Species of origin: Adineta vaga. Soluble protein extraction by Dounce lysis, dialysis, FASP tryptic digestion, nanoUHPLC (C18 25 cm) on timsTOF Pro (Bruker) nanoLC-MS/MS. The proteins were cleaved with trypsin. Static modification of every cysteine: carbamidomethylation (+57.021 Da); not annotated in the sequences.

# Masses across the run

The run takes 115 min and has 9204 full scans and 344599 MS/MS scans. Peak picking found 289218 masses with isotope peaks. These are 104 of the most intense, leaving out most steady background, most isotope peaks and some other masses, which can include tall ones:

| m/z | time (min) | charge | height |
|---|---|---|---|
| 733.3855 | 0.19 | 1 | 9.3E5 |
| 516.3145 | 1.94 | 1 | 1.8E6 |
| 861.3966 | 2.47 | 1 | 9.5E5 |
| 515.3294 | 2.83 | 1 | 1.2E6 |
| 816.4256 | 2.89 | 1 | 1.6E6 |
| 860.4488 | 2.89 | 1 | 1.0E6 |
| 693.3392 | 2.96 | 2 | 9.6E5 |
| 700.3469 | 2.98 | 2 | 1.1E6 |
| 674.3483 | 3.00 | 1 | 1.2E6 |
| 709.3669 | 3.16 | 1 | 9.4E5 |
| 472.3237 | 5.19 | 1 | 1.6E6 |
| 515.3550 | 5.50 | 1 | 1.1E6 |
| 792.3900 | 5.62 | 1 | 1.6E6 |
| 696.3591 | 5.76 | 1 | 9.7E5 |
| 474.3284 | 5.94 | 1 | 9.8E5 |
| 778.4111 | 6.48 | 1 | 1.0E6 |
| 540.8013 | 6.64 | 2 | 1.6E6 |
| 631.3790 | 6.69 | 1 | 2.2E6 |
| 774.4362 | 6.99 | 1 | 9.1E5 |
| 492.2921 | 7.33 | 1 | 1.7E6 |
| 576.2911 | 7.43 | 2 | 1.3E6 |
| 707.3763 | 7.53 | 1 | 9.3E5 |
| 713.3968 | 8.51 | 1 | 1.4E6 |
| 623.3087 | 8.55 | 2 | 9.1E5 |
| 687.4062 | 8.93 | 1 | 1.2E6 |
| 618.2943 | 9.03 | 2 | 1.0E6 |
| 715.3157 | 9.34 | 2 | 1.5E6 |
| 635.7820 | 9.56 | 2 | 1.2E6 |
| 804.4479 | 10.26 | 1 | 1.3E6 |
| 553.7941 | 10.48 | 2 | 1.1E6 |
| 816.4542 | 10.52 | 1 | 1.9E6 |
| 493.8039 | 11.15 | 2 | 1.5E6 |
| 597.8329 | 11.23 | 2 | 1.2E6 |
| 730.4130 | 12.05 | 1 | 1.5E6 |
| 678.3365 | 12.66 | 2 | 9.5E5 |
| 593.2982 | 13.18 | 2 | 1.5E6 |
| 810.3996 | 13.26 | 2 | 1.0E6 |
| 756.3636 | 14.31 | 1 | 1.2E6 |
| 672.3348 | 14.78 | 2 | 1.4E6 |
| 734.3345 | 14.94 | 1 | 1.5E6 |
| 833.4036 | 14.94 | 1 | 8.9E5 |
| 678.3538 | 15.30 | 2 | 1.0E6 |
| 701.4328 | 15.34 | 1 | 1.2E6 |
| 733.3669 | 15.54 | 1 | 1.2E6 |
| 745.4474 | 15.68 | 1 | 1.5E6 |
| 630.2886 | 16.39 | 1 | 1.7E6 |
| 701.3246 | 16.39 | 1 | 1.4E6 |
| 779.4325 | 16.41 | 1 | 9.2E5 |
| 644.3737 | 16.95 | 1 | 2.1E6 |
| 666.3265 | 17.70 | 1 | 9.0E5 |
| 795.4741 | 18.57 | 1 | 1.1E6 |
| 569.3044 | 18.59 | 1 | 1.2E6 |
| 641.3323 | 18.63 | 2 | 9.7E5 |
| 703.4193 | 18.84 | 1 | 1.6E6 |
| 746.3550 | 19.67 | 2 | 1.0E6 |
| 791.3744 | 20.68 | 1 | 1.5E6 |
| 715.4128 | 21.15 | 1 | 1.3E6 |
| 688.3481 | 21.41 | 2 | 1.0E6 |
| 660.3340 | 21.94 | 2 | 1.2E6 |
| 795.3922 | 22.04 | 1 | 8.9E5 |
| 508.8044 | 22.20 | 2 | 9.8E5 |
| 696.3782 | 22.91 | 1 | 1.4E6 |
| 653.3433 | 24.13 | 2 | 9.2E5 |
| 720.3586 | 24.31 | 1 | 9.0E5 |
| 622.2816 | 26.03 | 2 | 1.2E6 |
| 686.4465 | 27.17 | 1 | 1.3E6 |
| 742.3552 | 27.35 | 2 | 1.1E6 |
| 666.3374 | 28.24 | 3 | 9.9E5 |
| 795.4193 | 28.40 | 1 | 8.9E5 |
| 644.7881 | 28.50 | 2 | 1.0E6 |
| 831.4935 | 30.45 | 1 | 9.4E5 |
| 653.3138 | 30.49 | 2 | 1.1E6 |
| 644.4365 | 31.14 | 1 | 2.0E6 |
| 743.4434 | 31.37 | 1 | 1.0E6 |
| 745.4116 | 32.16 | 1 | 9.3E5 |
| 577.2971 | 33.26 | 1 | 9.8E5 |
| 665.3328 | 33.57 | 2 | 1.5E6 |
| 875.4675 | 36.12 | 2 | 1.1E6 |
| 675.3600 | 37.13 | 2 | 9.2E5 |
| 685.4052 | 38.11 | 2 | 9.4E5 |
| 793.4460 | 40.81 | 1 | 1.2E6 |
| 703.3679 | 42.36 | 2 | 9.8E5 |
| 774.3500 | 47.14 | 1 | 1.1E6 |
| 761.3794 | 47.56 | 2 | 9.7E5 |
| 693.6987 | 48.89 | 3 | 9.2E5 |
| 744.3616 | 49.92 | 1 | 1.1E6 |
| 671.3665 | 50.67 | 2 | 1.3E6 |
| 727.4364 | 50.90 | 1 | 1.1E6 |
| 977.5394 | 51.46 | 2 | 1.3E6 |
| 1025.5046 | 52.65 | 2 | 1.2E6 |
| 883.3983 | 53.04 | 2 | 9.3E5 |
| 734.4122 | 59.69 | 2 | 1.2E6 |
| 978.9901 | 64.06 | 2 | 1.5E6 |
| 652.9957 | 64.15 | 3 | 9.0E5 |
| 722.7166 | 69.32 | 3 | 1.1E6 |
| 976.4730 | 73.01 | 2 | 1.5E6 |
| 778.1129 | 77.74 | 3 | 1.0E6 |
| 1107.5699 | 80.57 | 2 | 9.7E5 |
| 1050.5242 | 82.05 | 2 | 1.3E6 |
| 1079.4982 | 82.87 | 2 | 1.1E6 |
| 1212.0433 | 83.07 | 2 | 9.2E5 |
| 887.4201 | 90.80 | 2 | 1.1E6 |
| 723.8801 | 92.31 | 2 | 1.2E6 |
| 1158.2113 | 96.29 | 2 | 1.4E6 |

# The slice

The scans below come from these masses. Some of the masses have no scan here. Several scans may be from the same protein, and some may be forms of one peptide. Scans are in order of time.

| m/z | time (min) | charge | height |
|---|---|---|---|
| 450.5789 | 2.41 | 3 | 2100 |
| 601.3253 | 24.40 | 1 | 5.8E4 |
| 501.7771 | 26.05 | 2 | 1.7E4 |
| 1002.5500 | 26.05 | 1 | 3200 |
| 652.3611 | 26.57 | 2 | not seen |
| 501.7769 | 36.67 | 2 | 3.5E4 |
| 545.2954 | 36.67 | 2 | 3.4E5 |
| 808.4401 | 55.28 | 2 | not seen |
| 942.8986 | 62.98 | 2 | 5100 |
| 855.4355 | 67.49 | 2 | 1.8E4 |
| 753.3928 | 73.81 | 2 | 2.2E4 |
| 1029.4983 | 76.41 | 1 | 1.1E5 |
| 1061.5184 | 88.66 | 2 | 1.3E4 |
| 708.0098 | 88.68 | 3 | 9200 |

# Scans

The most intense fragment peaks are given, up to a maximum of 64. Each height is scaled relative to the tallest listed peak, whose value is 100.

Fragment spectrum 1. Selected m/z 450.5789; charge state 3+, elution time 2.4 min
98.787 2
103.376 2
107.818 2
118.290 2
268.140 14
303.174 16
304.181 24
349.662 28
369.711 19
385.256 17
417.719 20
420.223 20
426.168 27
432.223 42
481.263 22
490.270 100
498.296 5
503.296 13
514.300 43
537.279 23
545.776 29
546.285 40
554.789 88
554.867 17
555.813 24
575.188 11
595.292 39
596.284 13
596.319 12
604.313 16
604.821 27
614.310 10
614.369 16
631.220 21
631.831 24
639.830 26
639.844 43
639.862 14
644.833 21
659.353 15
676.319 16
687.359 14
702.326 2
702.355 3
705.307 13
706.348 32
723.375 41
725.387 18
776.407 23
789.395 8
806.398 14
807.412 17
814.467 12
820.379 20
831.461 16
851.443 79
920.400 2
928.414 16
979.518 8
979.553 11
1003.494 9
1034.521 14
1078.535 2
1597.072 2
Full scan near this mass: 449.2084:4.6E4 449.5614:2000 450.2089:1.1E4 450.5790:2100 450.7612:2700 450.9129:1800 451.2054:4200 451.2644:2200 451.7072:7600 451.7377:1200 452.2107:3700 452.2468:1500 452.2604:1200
Matches:
  AAVEKQKYEQR	firm
Identified fragments: 303.174 y2, 432.223 y3, 595.292 y4, 723.375 y5, 851.443 y6, 979.518 y7, 490.270 y7++, 554.789 y8++, 604.313 y9++, 639.844 y10++, 706.348 y5-NH3, 481.263 y7-H2O++, 545.776 y8-H2O++, 546.285 y8-NH3++, 369.711 b7-NH3++, 385.256 int. KQK, 420.223 int. QKY, 514.300 int. EKQK

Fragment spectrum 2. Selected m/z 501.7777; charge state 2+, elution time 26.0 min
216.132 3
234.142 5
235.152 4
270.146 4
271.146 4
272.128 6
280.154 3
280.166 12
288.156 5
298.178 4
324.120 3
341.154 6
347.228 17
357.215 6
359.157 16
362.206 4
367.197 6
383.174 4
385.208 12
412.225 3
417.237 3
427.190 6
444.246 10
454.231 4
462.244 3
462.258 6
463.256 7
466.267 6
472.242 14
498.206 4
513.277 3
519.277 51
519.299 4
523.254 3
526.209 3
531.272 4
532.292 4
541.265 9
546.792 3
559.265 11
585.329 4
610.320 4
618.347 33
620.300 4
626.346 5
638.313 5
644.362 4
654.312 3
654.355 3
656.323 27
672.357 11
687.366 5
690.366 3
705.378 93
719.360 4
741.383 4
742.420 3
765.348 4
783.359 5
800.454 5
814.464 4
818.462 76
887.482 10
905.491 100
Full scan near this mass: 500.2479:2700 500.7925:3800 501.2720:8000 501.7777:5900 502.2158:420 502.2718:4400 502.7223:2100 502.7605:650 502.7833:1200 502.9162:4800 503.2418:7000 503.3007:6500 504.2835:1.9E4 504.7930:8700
Matches:
  PSLSVGDISK	firm
Identified fragments: 234.142 y2, 347.228 y3, 462.258 y4, 519.277 y5, 618.347 y6, 705.378 y7, 818.462 y8, 905.491 y9, 298.178 b3, 385.208 b4, 656.323 b7, 216.132 y2-H2O, 444.246 y4-H2O, 687.366 y7-H2O, 800.454 y8-H2O, 887.482 y9-H2O, 280.166 b3-H2O, 367.197 b4-H2O, 466.267 b5-H2O, 638.313 b7-H2O, 357.215 a4, 270.146 int. SLS-H2O, 288.156 int. SLS, 359.157 int. SVGD

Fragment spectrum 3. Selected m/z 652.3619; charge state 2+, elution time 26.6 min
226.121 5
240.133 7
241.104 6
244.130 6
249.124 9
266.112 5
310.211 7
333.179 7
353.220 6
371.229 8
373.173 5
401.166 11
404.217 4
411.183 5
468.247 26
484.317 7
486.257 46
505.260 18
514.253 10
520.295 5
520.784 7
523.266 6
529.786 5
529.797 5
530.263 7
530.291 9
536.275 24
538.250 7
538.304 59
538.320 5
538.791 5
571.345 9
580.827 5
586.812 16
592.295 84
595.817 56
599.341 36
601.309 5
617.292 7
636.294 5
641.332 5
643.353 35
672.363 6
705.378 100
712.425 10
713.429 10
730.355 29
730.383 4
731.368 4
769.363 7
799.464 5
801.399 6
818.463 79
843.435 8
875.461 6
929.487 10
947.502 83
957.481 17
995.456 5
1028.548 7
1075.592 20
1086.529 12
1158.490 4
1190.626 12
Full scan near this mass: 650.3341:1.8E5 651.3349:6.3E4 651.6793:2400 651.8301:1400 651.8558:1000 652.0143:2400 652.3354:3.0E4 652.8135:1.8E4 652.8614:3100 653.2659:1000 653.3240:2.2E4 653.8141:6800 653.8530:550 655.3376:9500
Matches:
  IDKELLTTAGDK	good
Identified fragments: 592.295 y6, 705.378 y7, 818.463 y8, 947.502 y9, 1075.592 y10, 538.304 y10++, 1190.626 y11, 595.817 y11++, 486.257 b4, 599.341 b5, 712.425 b6, 244.130 y2-H2O, 373.173 y4-NH3, 929.487 y9-H2O, 529.786 y10-NH3++, 586.812 y11-H2O++, 468.247 b4-H2O, 571.345 a5, 643.353 precursor-H2O++, 353.220 int. KEL-H2O, 371.229 int. KEL

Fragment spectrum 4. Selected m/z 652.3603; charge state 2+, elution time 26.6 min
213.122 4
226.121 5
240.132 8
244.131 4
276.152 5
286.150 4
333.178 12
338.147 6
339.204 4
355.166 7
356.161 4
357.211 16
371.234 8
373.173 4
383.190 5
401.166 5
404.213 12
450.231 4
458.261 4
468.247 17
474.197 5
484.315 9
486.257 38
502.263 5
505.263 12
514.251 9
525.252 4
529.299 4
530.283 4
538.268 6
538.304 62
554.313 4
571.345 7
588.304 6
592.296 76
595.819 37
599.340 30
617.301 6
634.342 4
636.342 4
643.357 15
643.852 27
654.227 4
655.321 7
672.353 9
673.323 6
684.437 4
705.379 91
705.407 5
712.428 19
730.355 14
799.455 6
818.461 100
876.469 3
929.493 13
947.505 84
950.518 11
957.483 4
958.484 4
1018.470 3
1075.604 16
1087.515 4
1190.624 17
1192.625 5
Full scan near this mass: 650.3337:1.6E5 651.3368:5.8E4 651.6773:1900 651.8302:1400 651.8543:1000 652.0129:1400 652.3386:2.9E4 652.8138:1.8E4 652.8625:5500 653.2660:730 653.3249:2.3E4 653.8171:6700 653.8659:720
Same precursor as scan 3 and at about the same time. Recurring here: that scan's y6, y7, y8, y9, y10, y10++, y11 and y11++.
Matches:
  IDKELLTTAGDK	good
Identified fragments: 592.296 y6, 705.379 y7, 818.461 y8, 947.505 y9, 1075.604 y10, 538.304 y10++, 1190.624 y11, 595.819 y11++, 357.211 b3, 486.257 b4, 599.340 b5, 712.428 b6, 244.131 y2-H2O, 373.173 y4-NH3, 929.493 y9-H2O, 529.299 y10-H2O++, 339.204 b3-H2O, 468.247 b4-H2O, 458.261 a4, 571.345 a5, 643.357 precursor-H2O++, 643.852 precursor-NH3++, 484.315 int. KELL

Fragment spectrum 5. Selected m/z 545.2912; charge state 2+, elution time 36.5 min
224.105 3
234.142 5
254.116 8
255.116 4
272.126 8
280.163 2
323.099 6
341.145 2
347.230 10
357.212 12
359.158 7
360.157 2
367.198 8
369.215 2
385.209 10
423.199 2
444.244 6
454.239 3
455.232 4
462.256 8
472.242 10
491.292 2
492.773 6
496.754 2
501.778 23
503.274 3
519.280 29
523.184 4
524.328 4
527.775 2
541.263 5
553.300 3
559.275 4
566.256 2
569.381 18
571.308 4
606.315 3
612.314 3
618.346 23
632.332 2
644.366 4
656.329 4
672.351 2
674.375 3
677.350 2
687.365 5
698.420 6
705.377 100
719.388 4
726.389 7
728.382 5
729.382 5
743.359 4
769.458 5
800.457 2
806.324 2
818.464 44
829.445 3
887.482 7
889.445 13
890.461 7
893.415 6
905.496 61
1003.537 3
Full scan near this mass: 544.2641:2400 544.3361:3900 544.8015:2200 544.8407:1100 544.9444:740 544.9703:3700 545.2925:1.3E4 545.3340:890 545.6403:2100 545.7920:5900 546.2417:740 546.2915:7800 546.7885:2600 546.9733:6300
Against scan 2, the neutral mass is about 87.03 Da heavier. The peaks in common include that scan's y3, y4, y5, y6, y7, y8 and y9. Moved by the same mass: scan 2's b3 to 385.209 (b4 here), b4 to 472.242 (b5 here), b7 to 743.359 (b8 here).
Matches:
  SPSLSVGDISK	firm
Identified fragments: 347.230 y3, 462.256 y4, 519.280 y5, 618.346 y6, 705.377 y7, 818.464 y8, 905.496 y9, 501.778 y10++, 272.126 b3, 385.209 b4, 472.242 b5, 571.308 b6, 743.359 b8, 444.244 y4-H2O, 687.365 y7-H2O, 800.457 y8-H2O, 887.482 y9-H2O, 492.773 y10-H2O++, 254.116 b3-H2O, 367.198 b4-H2O, 553.300 b6-H2O, 357.212 a4, 359.158 int. SVGD

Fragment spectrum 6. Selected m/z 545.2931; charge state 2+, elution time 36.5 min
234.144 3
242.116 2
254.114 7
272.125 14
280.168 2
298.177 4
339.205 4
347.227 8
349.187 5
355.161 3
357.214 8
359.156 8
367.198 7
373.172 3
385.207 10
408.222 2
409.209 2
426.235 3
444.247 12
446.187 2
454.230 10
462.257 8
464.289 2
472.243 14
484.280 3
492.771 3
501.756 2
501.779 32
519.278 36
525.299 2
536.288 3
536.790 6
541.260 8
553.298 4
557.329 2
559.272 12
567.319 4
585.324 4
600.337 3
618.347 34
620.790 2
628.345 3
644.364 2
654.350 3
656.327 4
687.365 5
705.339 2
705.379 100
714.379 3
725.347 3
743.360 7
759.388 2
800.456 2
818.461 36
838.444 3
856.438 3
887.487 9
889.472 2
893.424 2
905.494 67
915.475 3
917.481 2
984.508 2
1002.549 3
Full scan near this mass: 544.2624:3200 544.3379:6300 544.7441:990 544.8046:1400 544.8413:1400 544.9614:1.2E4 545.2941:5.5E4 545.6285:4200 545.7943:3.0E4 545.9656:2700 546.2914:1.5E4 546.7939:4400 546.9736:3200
Same precursor as scan 5 and at about the same time. The peaks in common include scan 5's y3, y4, y5, y6, y7, y8, y9 and y10++.
Matches:
  SPSLSVGDISK	firm
Identified fragments: 234.144 y2, 347.227 y3, 462.257 y4, 519.278 y5, 618.347 y6, 705.379 y7, 818.461 y8, 905.494 y9, 1002.549 y10, 501.779 y10++, 272.125 b3, 385.207 b4, 472.243 b5, 743.360 b8, 856.438 b9, 444.247 y4-H2O, 600.337 y6-H2O, 687.365 y7-H2O, 800.456 y8-H2O, 887.487 y9-H2O, 492.771 y10-H2O++, 254.114 b3-H2O, 367.198 b4-H2O, 454.230 b5-H2O, 553.298 b6-H2O, 725.347 b8-H2O, 357.214 a4, 536.288 precursor-H2O++, 280.168 int. PSL-H2O, 298.177 int. PSL, 359.156 int. SVGD, 373.172 int. GDIS, 484.280 int. PSLSV

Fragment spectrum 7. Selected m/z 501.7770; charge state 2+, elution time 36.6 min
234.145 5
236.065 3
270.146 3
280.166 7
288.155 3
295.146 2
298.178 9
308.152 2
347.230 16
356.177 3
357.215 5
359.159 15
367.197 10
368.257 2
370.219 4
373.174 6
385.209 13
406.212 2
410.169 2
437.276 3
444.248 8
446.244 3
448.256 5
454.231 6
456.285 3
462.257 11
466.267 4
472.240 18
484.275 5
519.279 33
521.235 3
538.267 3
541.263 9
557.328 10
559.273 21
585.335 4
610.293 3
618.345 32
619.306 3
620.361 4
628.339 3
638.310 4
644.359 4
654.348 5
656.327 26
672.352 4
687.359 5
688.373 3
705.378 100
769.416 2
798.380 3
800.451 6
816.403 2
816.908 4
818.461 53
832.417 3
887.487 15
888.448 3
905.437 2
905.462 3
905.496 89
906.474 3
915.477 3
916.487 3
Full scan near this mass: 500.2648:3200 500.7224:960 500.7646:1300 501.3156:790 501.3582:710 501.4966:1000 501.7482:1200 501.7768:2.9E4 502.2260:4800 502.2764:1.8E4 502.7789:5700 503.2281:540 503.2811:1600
Same precursor as scan 2, but 11 min later. Recurring here: scan 2's y2, y3, y4, y5, y6, y7, y8 and y9.
Matches:
  PSLSVGDISK	firm
Identified fragments: 234.145 y2, 347.230 y3, 462.257 y4, 519.279 y5, 618.345 y6, 705.378 y7, 818.461 y8, 905.496 y9, 298.178 b3, 385.209 b4, 484.275 b5, 656.327 b7, 769.416 b8, 444.248 y4-H2O, 800.451 y8-H2O, 887.487 y9-H2O, 280.166 b3-H2O, 367.197 b4-H2O, 466.267 b5-H2O, 638.310 b7-H2O, 357.215 a4, 456.285 a5, 270.146 int. SLS-H2O, 288.155 int. SLS, 359.159 int. SVGD, 373.174 int. GDIS

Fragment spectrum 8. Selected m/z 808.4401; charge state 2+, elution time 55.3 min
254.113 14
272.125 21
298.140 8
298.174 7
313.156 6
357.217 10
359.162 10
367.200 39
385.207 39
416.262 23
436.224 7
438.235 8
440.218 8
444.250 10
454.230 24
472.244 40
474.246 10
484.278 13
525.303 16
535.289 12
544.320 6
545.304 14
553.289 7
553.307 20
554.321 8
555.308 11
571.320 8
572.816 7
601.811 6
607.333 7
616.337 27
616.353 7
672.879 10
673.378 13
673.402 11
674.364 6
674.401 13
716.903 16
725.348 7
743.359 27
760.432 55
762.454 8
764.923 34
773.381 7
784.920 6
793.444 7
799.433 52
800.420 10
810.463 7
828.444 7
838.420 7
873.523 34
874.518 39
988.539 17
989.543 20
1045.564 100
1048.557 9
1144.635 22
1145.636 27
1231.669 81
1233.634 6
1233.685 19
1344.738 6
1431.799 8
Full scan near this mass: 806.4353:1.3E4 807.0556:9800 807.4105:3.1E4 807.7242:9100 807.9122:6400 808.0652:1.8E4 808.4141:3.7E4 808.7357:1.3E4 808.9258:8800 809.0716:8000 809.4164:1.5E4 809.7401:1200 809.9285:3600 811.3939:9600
Compared with scan 6, this peptide measures about 526.29 Da heavier. The peaks in common include that scan's b3, b4, b5 and b8. Moved by the same mass: that scan's y2 to 760.432 (y7 here), y3 to 873.523 (y8 here), y4 to 988.539 (y9 here), y5 to 1045.564 (y10 here), y6 to 1144.635 (y11 here).
Matches:
  SPSLSVGDISKEIGAR	firm
Identified fragments: 416.262 y4, 545.304 y5, 673.402 y6, 760.432 y7, 873.523 y8, 988.539 y9, 1045.564 y10, 1144.635 y11, 572.816 y11++, 1231.669 y12, 616.337 y12++, 1344.738 y13, 672.879 y13++, 1431.799 y14, 764.923 y15++, 272.125 b3, 385.207 b4, 472.244 b5, 743.359 b8, 607.333 y12-H2O++, 254.113 b3-H2O, 367.200 b4-H2O, 454.230 b5-H2O, 725.348 b8-H2O, 357.217 a4, 444.250 a5, 799.433 precursor-H2O++, 298.174 int. PSL, 484.278 int. PSLSV, 673.378 y13++ M+1, 989.543 y9 M+1, 1145.636 y11 M+1

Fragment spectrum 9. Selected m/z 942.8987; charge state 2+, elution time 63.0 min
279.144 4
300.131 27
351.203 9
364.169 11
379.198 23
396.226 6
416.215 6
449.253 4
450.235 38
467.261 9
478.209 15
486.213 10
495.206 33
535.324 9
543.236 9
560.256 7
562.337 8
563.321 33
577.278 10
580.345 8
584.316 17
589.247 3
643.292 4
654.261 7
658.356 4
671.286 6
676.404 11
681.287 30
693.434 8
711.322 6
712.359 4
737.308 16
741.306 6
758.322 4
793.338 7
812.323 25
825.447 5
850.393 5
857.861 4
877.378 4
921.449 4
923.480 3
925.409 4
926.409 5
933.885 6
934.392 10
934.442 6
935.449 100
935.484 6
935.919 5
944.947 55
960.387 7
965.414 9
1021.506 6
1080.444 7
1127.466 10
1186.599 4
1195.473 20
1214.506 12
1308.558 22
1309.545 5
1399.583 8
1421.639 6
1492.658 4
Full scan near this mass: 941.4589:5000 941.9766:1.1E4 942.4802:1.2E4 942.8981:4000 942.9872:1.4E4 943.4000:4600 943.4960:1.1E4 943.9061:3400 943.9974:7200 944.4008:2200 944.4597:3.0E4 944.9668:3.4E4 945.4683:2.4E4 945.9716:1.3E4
Matches:
  NGQWGQSSDIMWMCGK	firm
Identified fragments: 364.169 y3, 495.206 y4, 681.287 y5, 812.323 y6, 925.409 y7, 1127.466 y9, 1214.506 y10, 1399.583 y12, 793.338 y13++, 300.131 b3, 486.213 b4, 543.236 b5, 671.286 b6, 758.322 b7, 960.387 b9, 654.261 b6-NH3, 741.306 b7-NH3, 643.292 a6, 933.885 precursor-H2O++, 934.392 precursor-NH3++

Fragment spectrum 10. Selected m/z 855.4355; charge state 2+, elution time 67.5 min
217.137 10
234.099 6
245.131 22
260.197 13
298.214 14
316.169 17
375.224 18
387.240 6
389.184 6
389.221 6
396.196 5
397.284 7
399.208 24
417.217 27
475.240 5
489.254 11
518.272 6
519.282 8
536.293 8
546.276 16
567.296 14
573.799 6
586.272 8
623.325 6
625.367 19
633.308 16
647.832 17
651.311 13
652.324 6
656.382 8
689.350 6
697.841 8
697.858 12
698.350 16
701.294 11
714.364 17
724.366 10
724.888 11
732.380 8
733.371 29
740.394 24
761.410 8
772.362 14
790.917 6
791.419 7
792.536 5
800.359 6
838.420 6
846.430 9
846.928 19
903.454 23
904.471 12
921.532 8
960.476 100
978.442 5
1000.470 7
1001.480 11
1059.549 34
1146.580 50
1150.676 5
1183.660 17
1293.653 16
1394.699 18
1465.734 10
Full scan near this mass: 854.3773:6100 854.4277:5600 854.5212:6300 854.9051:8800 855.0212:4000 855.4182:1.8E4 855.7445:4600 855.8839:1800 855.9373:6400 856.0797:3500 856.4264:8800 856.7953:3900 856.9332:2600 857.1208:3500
Matches: unknown

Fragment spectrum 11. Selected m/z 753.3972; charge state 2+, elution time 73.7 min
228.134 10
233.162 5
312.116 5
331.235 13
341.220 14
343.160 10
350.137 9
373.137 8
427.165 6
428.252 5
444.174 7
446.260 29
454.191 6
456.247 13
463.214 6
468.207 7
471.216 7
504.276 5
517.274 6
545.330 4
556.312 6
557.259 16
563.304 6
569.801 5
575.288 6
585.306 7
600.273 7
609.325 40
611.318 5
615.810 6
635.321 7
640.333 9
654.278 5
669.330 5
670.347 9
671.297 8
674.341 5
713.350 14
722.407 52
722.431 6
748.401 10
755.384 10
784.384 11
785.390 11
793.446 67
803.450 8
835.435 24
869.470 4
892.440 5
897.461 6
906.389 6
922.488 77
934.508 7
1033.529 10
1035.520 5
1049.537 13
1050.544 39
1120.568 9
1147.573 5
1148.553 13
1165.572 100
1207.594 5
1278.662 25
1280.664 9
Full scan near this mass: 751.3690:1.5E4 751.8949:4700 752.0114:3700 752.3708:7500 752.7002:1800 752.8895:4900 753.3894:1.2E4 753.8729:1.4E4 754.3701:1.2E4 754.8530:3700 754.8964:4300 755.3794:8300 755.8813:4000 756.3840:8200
Matches:
  GGIIN(+0.98)QEALYDALK	firm
Identified fragments: 331.235 y3, 446.260 y4, 609.325 y5, 722.407 y6, 793.446 y7, 922.488 y8, 1050.544 y9, 1165.572 y10, 1278.662 y11, 228.134 b3, 341.220 b4, 456.247 b5, 713.350 b7, 784.384 b8, 897.461 b9, 428.252 y4-H2O, 1033.529 y9-NH3, 1147.573 y10-H2O, 1148.553 y10-NH3, 869.470 a9, 350.137 int. YDA, 373.137 int. N(+0.98)QE, 444.174 int. N(+0.98)QEA

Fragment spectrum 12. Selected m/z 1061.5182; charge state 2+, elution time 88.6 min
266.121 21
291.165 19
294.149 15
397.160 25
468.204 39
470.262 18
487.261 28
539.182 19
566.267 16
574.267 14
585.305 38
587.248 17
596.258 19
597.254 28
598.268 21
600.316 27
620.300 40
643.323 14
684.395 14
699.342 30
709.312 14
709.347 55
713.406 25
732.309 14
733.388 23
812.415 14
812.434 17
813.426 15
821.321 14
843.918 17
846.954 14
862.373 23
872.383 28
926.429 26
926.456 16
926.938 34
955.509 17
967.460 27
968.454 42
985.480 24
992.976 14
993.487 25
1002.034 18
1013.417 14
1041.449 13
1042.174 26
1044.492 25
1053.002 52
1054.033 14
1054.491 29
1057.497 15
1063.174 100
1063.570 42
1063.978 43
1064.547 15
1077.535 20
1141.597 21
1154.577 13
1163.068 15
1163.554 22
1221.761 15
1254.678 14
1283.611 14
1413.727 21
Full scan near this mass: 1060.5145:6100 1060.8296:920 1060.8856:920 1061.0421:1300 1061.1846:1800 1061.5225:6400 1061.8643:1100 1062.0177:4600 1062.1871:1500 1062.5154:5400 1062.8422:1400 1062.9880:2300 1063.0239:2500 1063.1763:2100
Matches:
  HQMAQLCVDNLLNFFSGK	firm
Identified fragments: 291.165 y3, 585.305 y5, 699.342 y6, 812.434 y7, 1154.577 y10, 992.976 y17++, 266.121 b2, 397.160 b3, 468.204 b4, 596.258 b5, 709.347 b6, 968.454 b8, 1053.002 precursor-NH3++

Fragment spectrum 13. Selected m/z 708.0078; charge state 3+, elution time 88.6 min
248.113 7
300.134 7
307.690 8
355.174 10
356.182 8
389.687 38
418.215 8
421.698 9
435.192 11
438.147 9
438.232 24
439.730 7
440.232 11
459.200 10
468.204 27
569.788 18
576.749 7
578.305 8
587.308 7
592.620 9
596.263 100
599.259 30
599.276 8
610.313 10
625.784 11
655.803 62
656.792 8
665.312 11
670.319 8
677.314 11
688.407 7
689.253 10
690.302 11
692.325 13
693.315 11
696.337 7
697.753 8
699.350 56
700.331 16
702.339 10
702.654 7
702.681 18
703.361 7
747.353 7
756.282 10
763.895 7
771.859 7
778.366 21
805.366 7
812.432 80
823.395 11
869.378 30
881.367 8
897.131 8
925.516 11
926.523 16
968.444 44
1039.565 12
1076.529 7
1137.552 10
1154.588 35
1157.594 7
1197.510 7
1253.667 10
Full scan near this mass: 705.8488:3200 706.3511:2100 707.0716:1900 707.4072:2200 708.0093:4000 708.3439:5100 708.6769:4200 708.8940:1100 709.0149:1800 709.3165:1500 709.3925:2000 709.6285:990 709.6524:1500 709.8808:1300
Same neutral mass as scan 12, at another charge and at about the same time. The peaks in common include that scan's b4, b5, b8, y6, y7 and y10.
Matches:
  HQMAQLCVDNLLNFFSGK	firm
Identified fragments: 438.232 y4, 699.350 y6, 812.432 y7, 925.516 y8, 1039.565 y9, 1154.588 y10, 1253.667 y11, 763.895 y13++, 468.204 b4, 596.263 b5, 355.174 b6++, 869.378 b7, 435.192 b7++, 968.444 b8, 1197.510 b10, 599.259 b10++, 655.803 b11++, 1137.552 y10-NH3, 248.113 b2-H2O, 692.325 b6-NH3, 702.339 precursor-NH3+++, 459.200 int. QMAQ

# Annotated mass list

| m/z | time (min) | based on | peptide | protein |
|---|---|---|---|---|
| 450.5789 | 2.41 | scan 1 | AAVEKQKYEQR | HMG box domain-containing protein (A0A814Q5I0) |
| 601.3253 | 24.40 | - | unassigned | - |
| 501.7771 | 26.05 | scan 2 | PSLSVGDISK | HMG box domain-containing protein (A0A814Q5I0) |
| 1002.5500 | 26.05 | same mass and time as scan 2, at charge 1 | PSLSVGDISK | HMG box domain-containing protein (A0A814Q5I0) |
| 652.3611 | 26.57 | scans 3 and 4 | IDKELLTTAGDK | Glyoxylate reductase/hydroxypyruvate reductase (A0A814B4W2) |
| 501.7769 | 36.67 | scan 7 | PSLSVGDISK | HMG box domain-containing protein (A0A814Q5I0) |
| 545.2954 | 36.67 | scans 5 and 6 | SPSLSVGDISK | HMG box domain-containing protein (A0A814Q5I0) |
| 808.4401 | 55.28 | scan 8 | SPSLSVGDISKEIGAR | HMG box domain-containing protein (A0A814Q5I0) |
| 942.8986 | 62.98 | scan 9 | NGQWGQSSDIMWMCGK | Glyoxylate reductase/hydroxypyruvate reductase (A0A814B4W2) |
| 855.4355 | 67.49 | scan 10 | unassigned | - |
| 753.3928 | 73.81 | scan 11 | GGIIN(+0.98)QEALYDALK | Glyoxylate reductase/hydroxypyruvate reductase (A0A814B4W2) |
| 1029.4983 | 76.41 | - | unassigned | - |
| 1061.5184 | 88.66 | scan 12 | HQMAQLCVDNLLNFFSGK | Glyoxylate reductase/hydroxypyruvate reductase (A0A814B4W2) |
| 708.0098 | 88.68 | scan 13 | HQMAQLCVDNLLNFFSGK | Glyoxylate reductase/hydroxypyruvate reductase (A0A814B4W2) |

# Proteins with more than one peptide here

- Scans 1, 2, 5, 6, 7 and 8: 4 peptides of HMG box domain-containing protein (IZO911_LOCUS23792, A0A814Q5I0, Adineta steineri). These scans cover residues 41-56 and 72-82 of its 148 residues.
- Scans 3, 4, 9, 11, 12 and 13: 4 peptides of Glyoxylate reductase/hydroxypyruvate reductase (XAT740_LOCUS9038, A0A814B4W2, Adineta ricciae). These scans cover residues 63-74, 135-150, 249-262 and 306-323 of its 334 residues.